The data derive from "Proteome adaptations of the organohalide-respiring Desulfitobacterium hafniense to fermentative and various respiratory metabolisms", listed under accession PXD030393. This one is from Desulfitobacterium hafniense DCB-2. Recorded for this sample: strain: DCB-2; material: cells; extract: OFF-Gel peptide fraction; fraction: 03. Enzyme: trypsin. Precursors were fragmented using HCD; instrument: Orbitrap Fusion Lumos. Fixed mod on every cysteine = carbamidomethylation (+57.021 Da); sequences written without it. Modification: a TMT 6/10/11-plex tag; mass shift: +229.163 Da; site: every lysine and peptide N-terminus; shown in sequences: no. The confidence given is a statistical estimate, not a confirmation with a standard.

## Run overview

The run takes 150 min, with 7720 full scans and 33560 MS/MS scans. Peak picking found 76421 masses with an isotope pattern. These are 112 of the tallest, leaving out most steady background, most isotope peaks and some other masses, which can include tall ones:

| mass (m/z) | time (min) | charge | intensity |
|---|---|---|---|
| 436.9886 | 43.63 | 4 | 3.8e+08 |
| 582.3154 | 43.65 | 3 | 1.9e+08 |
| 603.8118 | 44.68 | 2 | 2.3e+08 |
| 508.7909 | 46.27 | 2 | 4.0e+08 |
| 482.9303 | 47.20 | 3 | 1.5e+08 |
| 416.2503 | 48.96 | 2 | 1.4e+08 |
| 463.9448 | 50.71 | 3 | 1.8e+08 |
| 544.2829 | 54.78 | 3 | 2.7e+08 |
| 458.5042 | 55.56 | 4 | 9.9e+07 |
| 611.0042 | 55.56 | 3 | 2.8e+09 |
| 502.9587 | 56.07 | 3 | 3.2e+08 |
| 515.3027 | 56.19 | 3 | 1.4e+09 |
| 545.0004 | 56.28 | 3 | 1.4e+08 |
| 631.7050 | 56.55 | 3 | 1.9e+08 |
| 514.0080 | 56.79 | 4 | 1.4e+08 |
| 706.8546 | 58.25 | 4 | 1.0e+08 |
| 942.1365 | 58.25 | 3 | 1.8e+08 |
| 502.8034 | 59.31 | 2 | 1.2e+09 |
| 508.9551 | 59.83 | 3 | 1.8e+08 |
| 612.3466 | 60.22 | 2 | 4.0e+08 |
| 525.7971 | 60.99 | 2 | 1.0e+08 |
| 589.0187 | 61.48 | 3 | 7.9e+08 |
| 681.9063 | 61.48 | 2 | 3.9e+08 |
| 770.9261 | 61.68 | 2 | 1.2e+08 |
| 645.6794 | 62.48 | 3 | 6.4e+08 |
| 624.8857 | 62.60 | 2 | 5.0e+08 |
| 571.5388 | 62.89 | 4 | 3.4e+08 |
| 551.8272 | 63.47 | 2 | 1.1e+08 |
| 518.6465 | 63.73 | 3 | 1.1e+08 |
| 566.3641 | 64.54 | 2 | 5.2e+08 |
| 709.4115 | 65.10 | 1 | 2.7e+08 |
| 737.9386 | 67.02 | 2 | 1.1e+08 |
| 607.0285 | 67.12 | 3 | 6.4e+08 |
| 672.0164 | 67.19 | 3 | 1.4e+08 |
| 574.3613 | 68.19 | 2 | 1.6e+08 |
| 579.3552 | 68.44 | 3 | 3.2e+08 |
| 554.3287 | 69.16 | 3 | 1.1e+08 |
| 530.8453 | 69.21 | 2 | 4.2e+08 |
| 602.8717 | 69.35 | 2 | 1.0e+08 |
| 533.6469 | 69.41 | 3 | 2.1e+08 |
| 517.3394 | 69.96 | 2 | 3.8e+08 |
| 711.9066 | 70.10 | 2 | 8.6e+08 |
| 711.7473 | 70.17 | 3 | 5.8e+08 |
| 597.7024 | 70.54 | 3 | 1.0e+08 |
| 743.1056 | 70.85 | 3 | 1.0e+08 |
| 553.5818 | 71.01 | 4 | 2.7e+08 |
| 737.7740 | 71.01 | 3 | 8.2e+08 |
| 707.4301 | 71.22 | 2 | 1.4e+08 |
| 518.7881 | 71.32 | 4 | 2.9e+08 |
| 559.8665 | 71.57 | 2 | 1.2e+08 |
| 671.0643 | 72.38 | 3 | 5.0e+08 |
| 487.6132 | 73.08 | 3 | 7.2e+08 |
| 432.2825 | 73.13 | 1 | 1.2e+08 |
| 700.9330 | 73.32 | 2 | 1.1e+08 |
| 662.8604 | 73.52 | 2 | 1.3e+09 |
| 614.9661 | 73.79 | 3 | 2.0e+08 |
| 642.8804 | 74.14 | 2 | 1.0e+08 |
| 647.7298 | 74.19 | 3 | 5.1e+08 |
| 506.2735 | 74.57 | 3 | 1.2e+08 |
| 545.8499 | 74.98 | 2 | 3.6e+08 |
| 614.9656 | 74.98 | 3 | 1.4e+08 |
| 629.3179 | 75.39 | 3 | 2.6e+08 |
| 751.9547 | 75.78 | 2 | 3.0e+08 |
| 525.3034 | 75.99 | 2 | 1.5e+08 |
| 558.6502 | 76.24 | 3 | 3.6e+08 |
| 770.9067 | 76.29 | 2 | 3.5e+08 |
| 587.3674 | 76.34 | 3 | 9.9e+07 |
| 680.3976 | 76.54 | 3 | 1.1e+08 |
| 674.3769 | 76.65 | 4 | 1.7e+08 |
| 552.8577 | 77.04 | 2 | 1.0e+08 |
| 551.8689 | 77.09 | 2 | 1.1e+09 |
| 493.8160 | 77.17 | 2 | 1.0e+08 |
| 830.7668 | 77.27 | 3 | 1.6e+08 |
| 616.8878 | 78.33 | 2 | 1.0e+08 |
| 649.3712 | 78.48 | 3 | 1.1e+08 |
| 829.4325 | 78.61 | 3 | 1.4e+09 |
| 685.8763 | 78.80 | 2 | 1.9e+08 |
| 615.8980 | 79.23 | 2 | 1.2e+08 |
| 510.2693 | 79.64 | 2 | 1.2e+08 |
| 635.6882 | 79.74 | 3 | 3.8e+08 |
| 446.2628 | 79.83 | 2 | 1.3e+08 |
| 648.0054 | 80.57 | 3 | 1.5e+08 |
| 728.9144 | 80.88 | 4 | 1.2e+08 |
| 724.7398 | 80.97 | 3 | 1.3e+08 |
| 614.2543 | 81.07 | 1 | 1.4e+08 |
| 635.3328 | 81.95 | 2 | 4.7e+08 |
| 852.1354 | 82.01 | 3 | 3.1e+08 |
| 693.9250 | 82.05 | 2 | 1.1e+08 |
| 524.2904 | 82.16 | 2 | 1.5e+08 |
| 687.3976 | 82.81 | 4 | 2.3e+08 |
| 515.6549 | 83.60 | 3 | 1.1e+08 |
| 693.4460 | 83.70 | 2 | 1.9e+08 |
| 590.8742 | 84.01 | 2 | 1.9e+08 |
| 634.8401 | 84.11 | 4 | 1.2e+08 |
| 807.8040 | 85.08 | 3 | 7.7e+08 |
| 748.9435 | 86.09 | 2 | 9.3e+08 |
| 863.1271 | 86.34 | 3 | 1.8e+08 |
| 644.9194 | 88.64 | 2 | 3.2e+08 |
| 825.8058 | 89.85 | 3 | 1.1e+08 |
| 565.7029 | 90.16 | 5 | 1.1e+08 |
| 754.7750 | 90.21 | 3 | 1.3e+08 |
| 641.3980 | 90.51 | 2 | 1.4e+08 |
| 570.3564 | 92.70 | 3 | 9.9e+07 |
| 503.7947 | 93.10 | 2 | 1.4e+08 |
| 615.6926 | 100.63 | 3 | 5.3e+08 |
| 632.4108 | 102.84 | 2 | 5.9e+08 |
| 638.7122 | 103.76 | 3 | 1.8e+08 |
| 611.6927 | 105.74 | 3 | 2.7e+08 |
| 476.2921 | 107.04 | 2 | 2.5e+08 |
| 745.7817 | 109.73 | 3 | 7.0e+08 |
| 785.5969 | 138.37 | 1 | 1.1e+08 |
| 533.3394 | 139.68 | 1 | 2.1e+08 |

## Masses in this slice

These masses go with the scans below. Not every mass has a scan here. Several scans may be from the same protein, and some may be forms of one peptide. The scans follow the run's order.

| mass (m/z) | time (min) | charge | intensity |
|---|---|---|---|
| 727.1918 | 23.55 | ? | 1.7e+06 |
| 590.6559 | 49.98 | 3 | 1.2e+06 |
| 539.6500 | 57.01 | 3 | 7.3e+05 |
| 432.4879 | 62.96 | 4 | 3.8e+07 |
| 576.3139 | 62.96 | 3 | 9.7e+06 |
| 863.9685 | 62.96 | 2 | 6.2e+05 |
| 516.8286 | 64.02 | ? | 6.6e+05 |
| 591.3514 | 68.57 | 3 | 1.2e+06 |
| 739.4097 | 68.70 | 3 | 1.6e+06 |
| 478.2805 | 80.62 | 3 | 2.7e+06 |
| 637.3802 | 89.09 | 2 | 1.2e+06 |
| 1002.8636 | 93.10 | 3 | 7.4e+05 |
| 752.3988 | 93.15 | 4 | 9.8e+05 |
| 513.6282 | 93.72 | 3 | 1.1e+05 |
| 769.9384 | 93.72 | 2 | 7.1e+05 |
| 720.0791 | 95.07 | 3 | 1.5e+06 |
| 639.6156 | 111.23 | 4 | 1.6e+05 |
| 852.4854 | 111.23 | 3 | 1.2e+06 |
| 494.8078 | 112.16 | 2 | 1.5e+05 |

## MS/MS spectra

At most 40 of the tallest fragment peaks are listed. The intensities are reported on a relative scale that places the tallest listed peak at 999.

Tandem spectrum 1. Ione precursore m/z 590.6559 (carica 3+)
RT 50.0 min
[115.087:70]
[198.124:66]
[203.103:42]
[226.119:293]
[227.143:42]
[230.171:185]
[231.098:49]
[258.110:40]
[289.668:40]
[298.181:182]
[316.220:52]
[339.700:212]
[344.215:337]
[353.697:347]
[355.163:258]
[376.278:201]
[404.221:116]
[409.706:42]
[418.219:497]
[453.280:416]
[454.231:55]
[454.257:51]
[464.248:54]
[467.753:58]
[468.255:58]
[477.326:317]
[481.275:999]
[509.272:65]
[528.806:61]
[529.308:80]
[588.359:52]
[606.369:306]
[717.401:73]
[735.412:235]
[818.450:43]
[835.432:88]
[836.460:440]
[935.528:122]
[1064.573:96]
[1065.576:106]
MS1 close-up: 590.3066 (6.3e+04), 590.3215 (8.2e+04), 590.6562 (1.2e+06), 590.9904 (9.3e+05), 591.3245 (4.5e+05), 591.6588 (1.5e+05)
Possible identities:
1) NHPQEVTEETK (99%)
From: Lysine 2,3-aminomutase YodO family protein (Dhaf_1337, B8G275)
Ion assignments: b2 481.275, b5²⁺ 418.219, y5 836.460, a2 453.280, b4²⁺ 353.697, b1 344.215, y2 477.326, y3 606.369, internal PQ 226.119, internal PQE 355.163, y4 735.412, y1 376.278, tag ion 230.171, y6 935.528, y7 M+1 1065.576, y7 1064.573, b5 835.432, y4-H2O 717.401, internal PQ-CO 198.124, b7-H2O²⁺ 509.272, b6²⁺ M+1 468.255, b6²⁺ 467.753, internal PQEV 454.231, b2-NH3 464.248, a1 316.220, y3-H2O 588.359, internal TE 231.098, y5-H2O 818.450, b5-NH3²⁺ 409.706, internal TE-CO 203.103, internal QE 258.110, b3²⁺ 289.668

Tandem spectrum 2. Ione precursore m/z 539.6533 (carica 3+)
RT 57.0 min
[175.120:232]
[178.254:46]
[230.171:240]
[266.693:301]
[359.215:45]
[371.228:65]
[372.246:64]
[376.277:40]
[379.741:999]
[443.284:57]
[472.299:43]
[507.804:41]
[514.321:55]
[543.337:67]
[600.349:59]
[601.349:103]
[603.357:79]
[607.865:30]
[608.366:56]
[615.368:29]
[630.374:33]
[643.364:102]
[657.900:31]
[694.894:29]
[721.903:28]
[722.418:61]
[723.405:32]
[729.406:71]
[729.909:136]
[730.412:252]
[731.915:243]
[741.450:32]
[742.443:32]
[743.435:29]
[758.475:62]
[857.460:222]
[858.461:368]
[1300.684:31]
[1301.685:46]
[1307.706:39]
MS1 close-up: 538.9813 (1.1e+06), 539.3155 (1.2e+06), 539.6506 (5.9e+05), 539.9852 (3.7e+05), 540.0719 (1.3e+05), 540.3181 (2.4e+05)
Possible identities:
1) ELAQGEKVER (90%)
From: NADH dehydrogenase (Quinone) (Dhaf_1397, B8FNS8)
Ion assignments: tag ion 230.171, y1 175.120, b6 857.460, b3 543.337, b1 359.215, b2 472.299, b7²⁺ 607.865

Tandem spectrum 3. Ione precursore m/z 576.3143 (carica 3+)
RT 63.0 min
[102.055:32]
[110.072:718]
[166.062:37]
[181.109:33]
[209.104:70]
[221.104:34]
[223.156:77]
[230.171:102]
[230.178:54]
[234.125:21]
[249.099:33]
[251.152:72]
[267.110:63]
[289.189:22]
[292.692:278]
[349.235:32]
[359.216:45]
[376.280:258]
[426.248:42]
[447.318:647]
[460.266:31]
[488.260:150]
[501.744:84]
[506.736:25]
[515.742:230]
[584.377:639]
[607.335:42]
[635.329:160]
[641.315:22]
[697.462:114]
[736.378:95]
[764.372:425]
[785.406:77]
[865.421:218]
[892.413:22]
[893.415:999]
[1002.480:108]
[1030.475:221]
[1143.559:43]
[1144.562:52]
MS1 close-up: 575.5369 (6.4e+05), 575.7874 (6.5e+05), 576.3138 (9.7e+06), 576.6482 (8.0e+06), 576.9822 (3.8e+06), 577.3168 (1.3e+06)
Possible identities:
1) EEFEEHIHAK (99%)
From: NADH dehydrogenase (Quinone) (Dhaf_1397, B8FNS8)
Ion assignments: b5 893.415, immonium H 110.072, y2 447.318, y3 584.377, b4 764.372, y3²⁺ 292.692, y1 376.280, b6²⁺ 515.742, b6 1030.475, a5 865.421, b3 635.329, b2 488.260, y4 697.462, a6 1002.480, tag ion 230.171, a4 736.378, internal HI-CO 223.156, internal HI 251.152, internal HA 209.104, internal EH 267.110, b7 M+1 1144.562, b1 359.216, b7 1143.559, a3 607.335, internal EH-H2O 249.099, internal HA-CO 181.109, immonium E 102.055, y4²⁺ 349.235, a2 460.266, b6-H2O²⁺ 506.736

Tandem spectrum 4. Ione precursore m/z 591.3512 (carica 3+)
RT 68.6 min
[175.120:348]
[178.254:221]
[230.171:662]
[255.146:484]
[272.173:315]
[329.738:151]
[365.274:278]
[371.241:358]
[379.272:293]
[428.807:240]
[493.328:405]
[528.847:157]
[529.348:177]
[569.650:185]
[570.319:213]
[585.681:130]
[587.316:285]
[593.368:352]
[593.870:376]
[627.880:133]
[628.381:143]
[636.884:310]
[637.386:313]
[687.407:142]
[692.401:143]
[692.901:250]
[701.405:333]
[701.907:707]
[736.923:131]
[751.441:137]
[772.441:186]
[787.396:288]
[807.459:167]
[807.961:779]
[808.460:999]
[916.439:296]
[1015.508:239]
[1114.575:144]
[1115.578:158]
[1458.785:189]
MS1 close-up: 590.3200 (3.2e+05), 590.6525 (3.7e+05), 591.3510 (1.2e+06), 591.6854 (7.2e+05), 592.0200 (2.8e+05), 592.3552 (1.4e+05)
Possible identities:
1) AKVVEAESEVPR (99%)
From: Flotillin-like protein FloA (floA, B8FYJ9)
Ion assignments: tag ion 230.171, y2-NH3 255.146, b5²⁺ 493.328, b7²⁺ M+1 593.870, y3 371.241, b7²⁺ 593.368, y1 175.120, b9²⁺ 701.405, y2 272.173, b8²⁺ M+1 637.386, b8²⁺ 636.884, y8 916.439, b3²⁺ 379.272, y7 787.396, y5 587.316, b4²⁺ 428.807, y9 1015.508, b6²⁺ M+1 529.348, y10 M+1 1115.578, b6²⁺ 528.847, b2²⁺ 329.738, y10 1114.575, b8-H2O²⁺ M+1 628.381, b9-H2O²⁺ 692.401, b8-H2O²⁺ 627.880

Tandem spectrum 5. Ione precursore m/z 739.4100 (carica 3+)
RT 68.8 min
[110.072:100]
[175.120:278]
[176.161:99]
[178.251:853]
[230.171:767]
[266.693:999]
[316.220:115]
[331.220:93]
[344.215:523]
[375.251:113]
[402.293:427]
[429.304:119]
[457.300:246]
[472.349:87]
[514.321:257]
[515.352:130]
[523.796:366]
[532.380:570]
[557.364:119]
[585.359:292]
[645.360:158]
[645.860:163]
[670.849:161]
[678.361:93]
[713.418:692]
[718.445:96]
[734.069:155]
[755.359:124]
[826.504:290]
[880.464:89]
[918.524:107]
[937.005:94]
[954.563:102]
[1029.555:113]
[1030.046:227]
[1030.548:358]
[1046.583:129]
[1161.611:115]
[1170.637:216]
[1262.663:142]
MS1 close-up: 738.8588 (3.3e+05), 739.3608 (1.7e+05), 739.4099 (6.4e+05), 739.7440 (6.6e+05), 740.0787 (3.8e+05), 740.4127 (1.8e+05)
Possible identities:
1) NIGAQLQTDQAEADKR (99%)
From: Flotillin-like protein FloA (floA, B8FYJ9)
Ion assignments: y2²⁺ 266.693, tag ion 230.171, b5 713.418, y2 532.380, b1 344.215, y7²⁺ 523.796, b4 585.359, b6 826.504, y1 175.120, b3 514.321, b2 457.300, b9 1170.637, y9 1262.663, y2-NH3 515.352, y7 1046.583, a4 557.364, a2 429.304, a1 316.220, y8 1161.611, y7-NH3 1029.555, y6 918.524, b7 954.563, y4 718.445, y15²⁺ 937.005, y14²⁺ 880.464

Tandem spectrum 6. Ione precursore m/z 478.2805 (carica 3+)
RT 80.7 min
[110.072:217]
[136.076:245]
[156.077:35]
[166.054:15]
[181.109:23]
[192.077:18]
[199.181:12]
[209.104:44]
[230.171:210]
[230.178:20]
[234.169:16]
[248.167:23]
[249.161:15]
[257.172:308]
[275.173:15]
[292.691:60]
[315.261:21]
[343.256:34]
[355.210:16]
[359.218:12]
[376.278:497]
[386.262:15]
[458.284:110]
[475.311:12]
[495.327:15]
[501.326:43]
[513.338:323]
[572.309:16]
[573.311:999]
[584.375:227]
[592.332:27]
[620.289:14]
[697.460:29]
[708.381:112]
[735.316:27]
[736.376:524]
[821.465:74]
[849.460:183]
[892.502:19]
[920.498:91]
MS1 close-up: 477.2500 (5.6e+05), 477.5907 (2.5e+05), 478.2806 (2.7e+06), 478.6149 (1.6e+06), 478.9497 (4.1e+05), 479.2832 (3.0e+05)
Possible identities:
1) LDDYLAHK (99%)
From: NADH dehydrogenase (Quinone) (Dhaf_1397, B8FNS8)
Ion assignments: b3 573.311, b4 736.376, y1 376.278, y2 513.338, y2²⁺ 257.172, immonium Y 136.076, y3 584.375, immonium H 110.072, tag ion 230.171, b5 849.460, a4 708.381, b2 458.284, b6 920.498, a5 821.465, y3²⁺ 292.691, internal AH 209.104, b1 343.256, y4 697.460, internal AH-CO 181.109, a1 315.261, a6 892.502, y2-H2O 495.327

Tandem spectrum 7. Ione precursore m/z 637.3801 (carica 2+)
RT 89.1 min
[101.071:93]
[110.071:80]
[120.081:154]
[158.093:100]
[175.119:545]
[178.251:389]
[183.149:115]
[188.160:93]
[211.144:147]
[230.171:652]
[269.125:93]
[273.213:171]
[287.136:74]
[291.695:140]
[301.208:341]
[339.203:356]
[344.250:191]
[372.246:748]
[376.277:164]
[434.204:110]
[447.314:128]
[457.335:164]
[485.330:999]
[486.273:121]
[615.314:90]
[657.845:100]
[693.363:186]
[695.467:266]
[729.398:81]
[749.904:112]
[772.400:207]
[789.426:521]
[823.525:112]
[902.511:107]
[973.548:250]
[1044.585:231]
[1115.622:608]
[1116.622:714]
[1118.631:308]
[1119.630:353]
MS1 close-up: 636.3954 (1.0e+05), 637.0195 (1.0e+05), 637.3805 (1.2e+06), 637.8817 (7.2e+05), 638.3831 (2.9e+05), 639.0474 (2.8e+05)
Possible identities:
1) AAIPLQFER (99%)
From: Flotillin-like protein FloA (floA, B8FYJ9)
Ion assignments: b3 485.330, b2 372.246, tag ion 230.171, y1 175.119, y6 789.426, internal PLQ 339.203, b1 301.208, b5 695.467, y8 973.548, y6-NH3 772.400, a2 344.250, a1 273.213, a3 457.335, immonium F 120.081, internal IP 211.144, internal PLQF 486.273, internal IP-CO 183.149, b6 823.525, y3-NH3 434.204, y7 902.511, y1-NH3 158.093, immonium Q 101.071, internal PLQFE 615.314, y2-NH3 287.136

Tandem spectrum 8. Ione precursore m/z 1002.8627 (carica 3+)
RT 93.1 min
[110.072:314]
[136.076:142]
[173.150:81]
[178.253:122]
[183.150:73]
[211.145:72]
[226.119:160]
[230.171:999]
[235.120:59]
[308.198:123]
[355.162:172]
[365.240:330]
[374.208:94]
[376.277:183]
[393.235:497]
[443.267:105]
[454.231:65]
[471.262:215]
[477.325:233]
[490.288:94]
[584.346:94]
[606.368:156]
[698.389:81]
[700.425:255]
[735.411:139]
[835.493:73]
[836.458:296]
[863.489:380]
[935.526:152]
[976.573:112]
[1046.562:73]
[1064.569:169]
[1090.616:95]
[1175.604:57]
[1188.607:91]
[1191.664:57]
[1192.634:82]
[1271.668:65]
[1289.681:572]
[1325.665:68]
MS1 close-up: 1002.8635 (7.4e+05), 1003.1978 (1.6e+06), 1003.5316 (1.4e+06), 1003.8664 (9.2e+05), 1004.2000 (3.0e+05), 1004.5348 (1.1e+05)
Against scan 1, the neutral mass is about 1236.62 Da heavier. Recurring here: scan 1's y1, y2, y3, y4, y5, y6 and y7.
Possible identities:
1) YPPLYINTQFNHPQEVTEETK (99%)
From: Lysine 2,3-aminomutase YodO family protein (Dhaf_1337, B8G275)
Ion assignments: tag ion 230.171, y9 1289.681, b1 393.235, b5 863.489, a1 365.240, immonium H 110.072, y5 836.458, b4 700.425, y2 477.325, internal PPLY 471.262, y1 376.277, internal PQE 355.162, y7 1064.569, internal PQ 226.119, y3 606.368, y6 935.526, immonium Y 136.076, y4 735.411, internal PPL 308.198, b6 976.573, b7 1090.616, b2 490.288, internal PLY 374.208, internal PPLYI 584.346, y8 1192.634, internal PPLYIN 698.389, a5 835.493, y7-H2O 1046.562, internal PL-CO 183.150, internal PL 211.145, internal PQEV 454.231, y9-H2O 1271.668, internal HP 235.120, b8 1191.664, y8-NH3 1175.604

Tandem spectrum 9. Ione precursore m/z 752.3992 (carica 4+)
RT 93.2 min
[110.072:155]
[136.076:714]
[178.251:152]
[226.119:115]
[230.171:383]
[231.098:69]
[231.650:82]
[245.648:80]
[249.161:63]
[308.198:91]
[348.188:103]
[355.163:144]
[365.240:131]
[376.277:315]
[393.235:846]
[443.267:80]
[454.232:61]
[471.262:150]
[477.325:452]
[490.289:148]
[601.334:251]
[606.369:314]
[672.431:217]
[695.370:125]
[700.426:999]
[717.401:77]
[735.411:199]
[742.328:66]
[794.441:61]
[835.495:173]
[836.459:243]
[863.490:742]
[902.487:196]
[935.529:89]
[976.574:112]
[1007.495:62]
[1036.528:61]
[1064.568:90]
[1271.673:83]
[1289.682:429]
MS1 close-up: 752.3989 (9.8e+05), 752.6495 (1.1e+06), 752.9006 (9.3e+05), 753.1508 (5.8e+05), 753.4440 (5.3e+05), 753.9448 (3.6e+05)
Same neutral mass as scan 8, at another charge and at about the same time. Shared peaks include scan 8's y1, y2, y3, y4, y5, y6, y7 and y9.
Possible identities:
1) YPPLYINTQFNHPQEVTEETK (99%)
From: Lysine 2,3-aminomutase YodO family protein (Dhaf_1337, B8G275)
Ion assignments: b4 700.426, b1 393.235, b5 863.490, immonium Y 136.076, y2 477.325, y9 1289.682, tag ion 230.171, y1 376.277, y3 606.369, internal PLYIN 601.334, y5 836.459, a4 672.431, y4 735.411, a5 835.495, immonium H 110.072, internal PPLY 471.262, b2 490.289, internal PQE 355.163, a1 365.240, internal PQ 226.119, b6 976.574, internal PPL 308.198, y7 1064.568, y6 935.529, y9-H2O 1271.673, y4-H2O 717.401, internal TE 231.098, y15-NH3²⁺ 1007.495, internal PQEV 454.232, b15²⁺ 1036.528

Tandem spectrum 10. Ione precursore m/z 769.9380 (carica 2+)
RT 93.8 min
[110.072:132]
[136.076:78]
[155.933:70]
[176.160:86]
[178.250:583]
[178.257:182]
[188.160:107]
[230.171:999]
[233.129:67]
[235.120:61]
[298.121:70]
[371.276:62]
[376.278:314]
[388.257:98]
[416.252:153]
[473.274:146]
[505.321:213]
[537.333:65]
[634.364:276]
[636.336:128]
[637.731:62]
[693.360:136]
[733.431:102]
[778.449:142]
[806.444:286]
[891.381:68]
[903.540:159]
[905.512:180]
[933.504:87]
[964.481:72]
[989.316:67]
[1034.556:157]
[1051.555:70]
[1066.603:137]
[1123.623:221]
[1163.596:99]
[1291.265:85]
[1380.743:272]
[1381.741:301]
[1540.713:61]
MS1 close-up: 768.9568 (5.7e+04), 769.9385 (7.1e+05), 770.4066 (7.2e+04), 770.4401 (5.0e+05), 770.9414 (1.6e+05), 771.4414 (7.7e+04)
Possible identities:
1) WGYGLVEEK (99%)
From: Peptidase U32 (Dhaf_3558, B8FQB5)
Ion assignments: tag ion 230.171, y1 376.278, b5 806.444, y3 634.364, y8 1123.623, y2 505.321, b6 905.512, y6 903.540, b7 1034.556, b1 416.252, b2 473.274, a5 778.449, y7 1066.603, b4 693.360, b3 636.336, y4 733.431, b8 1163.596, a1 388.257, immonium Y 136.076

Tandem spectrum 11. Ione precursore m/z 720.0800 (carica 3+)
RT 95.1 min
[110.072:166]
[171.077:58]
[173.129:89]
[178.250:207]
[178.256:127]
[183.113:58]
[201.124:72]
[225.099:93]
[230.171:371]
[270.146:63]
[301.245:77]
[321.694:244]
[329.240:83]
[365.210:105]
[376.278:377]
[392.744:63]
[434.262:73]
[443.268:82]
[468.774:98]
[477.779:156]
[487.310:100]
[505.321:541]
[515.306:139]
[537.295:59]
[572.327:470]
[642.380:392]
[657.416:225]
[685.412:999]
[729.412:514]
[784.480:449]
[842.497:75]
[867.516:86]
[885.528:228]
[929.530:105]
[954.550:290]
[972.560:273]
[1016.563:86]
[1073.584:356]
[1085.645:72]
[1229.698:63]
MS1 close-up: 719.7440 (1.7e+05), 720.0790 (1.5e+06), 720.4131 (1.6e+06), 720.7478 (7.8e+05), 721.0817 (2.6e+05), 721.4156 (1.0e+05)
Possible identities:
1) VGEGIVTSIGSSLSHEK (99%)
From: Flotillin-like protein FloA (floA, B8FYJ9)
Ion assignments: b5 685.412, y2 505.321, y4 729.412, b4 572.327, b6 784.480, y3 642.380, y1 376.278, tag ion 230.171, y8 1073.584, b8-H2O 954.550, b8 972.560, y3²⁺ 321.694, b7 885.528, a5 657.416, immonium H 110.072, b3 515.306, y4²⁺ 365.210, y6 929.530, a3 487.310, internal SH 225.099, internal VT-CO 173.129, y7 1016.563, b7-H2O 867.516, b1 329.240, a1 301.245, y5 842.497, internal VT 201.124, b9 1085.645, b11 1229.698, y8²⁺ 537.295, internal VT-H2O 183.113

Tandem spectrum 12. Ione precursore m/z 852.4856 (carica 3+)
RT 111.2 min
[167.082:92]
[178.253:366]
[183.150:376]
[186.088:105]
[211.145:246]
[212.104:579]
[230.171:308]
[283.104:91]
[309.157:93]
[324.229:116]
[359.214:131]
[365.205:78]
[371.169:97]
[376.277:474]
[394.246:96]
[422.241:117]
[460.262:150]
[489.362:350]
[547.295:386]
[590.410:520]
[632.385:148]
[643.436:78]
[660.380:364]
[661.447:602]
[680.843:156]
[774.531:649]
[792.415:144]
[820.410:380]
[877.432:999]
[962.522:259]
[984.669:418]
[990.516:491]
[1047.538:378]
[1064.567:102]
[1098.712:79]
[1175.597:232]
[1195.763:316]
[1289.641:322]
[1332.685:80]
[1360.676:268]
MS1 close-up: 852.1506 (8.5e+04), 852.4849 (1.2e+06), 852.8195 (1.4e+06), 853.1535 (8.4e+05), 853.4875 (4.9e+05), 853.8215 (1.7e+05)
Possible identities:
1) ETSLCGLGQNAPNPILATLK (99%)
From: NADH dehydrogenase (Quinone) (Dhaf_1397, B8FNS8)
Ion assignments: b6 877.432, y5 774.531, y4 661.447, internal PN 212.104, y3 590.410, b7 990.516, y1 376.277, y7 984.669, b3 547.295, b5 820.410, b8 1047.538, internal PI-CO 183.150, b4 660.380, y2 489.362, b10 1289.641, y9 1195.763, tag ion 230.171, b11 1360.676, a7 962.522, internal PI 211.145, b9 1175.597, b2 460.262, a4 632.385, a5 792.415, b1 359.214, internal PNPI 422.241, internal PIL 324.229, internal GQ 186.088, internal GQNA 371.169, internal PNP 309.157, a11 1332.685, y8 1098.712, y4-H2O 643.436

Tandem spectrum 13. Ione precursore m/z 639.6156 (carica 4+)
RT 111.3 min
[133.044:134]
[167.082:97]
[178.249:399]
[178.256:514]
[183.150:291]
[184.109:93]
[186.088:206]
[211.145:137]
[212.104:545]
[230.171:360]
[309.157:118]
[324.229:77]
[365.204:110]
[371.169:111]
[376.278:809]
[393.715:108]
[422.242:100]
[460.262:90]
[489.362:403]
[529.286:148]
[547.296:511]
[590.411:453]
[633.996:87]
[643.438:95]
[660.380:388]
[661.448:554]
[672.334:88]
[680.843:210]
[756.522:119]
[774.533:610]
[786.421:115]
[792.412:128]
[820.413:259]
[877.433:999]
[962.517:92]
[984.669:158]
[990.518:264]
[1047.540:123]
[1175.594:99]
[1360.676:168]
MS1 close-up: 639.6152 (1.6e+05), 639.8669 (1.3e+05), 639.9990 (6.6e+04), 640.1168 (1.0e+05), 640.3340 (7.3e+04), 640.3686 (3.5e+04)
The same neutral mass as scan 12, at another charge and at about the same time. Recurring here: that scan's b9, b11, y1, y2, y3, y4, y5 and y7.
Possible identities:
1) ETSLCGLGQNAPNPILATLK (99%)
From: NADH dehydrogenase (Quinone) (Dhaf_1397, B8FNS8)
Ion assignments: b6 877.433, y1 376.278, y5 774.533, y4 661.448, internal PN 212.104, b3 547.296, y3 590.411, y2 489.362, b4 660.380, tag ion 230.171, internal PI-CO 183.150, b7 990.518, b5 820.413, internal GQ 186.088, b11 1360.676, y7 984.669, b3-H2O 529.286, internal PI 211.145, immonium C(cam) 133.044, a5 792.412, b8 1047.540, y5-H2O 756.522, internal PNP 309.157, internal GQNA 371.169, internal PNPI 422.242, b9 1175.594, y4-H2O 643.438, internal PN-CO 184.109, a7 962.517, b2 460.262, internal PIL 324.229

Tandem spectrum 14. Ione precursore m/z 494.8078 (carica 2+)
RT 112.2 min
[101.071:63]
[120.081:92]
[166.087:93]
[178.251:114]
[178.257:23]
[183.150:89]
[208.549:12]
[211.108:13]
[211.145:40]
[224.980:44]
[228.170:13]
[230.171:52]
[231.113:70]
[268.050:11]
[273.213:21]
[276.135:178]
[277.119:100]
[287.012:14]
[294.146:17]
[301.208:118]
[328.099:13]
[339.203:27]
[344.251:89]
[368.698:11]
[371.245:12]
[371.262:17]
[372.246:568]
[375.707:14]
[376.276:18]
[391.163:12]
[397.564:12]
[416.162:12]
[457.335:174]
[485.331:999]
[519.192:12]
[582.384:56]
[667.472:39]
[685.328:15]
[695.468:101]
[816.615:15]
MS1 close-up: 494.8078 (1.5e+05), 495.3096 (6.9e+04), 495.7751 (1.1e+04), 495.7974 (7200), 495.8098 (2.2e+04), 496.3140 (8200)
Relative to scan 7, this peptide measures about 285.14 Da lighter. Shared peaks include scan 7's b1, b2, b3 and b5.
Possible identities:
1) AAIPLQF (99%)
From: Flotillin-like protein FloA (floA, B8FYJ9)
Ion assignments: b3 485.331, b2 372.246, y2-H2O 276.135, a3 457.335, b1 301.208, b5 695.468, y2-NH3 277.119, y1 166.087, immonium F 120.081, a2 344.251, internal IP-CO 183.150, immonium Q 101.071, b4 582.384, tag ion 230.171, internal IP 211.145, a5 667.472, internal PLQ 339.203, a1 273.213, y2 294.146

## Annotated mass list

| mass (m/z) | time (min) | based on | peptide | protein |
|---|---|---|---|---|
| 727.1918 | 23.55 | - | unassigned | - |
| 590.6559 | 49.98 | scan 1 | NHPQEVTEETK | Lysine 2,3-aminomutase YodO family protein (B8G275) |
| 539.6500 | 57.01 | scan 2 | ELAQGEKVER | NADH dehydrogenase (Quinone) (B8FNS8) |
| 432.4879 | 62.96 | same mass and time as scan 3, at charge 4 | EEFEEHIHAK | NADH dehydrogenase (Quinone) (B8FNS8) |
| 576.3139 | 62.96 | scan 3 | EEFEEHIHAK | NADH dehydrogenase (Quinone) (B8FNS8) |
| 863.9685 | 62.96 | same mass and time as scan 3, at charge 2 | EEFEEHIHAK | NADH dehydrogenase (Quinone) (B8FNS8) |
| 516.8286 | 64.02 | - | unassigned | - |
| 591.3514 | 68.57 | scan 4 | AKVVEAESEVPR | floA |
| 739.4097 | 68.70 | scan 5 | NIGAQLQTDQAEADKR | floA |
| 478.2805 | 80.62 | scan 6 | LDDYLAHK | NADH dehydrogenase (Quinone) (B8FNS8) |
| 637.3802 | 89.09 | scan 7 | AAIPLQFER | floA |
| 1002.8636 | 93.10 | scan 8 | YPPLYINTQFNHPQEVTEETK | Lysine 2,3-aminomutase YodO family protein (B8G275) |
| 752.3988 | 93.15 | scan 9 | YPPLYINTQFNHPQEVTEETK | Lysine 2,3-aminomutase YodO family protein (B8G275) |
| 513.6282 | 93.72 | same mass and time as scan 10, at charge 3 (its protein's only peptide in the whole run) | WGYGLVEEK | Peptidase U32 (B8FQB5) (rests on one peptide) |
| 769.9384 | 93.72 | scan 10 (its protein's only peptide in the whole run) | WGYGLVEEK | Peptidase U32 (B8FQB5) (rests on one peptide) |
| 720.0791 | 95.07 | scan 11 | VGEGIVTSIGSSLSHEK | floA |
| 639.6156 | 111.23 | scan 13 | ETSLCGLGQNAPNPILATLK | NADH dehydrogenase (Quinone) (B8FNS8) |
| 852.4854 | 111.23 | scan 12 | ETSLCGLGQNAPNPILATLK | NADH dehydrogenase (Quinone) (B8FNS8) |
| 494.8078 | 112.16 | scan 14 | AAIPLQF | floA |

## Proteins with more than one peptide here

- Scans 1, 8 and 9: 2 peptides of Lysine 2,3-aminomutase YodO family protein (Dhaf_1337, B8G275). These scans cover residues 267-287 of its 413 residues.
- Scans 2, 3, 6, 12 and 13: 4 peptides of NADH dehydrogenase (Quinone) (Dhaf_1397, B8FNS8). These scans cover residues 83-92, 132-139, 497-516 and 520-529 of its 597 residues.
- Scans 4, 5, 7, 11 and 14: 5 peptides of Flotillin-like protein FloA (floA, B8FYJ9). These scans cover residues 103-111, 178-194, 232-247 and 276-287 of its 333 residues.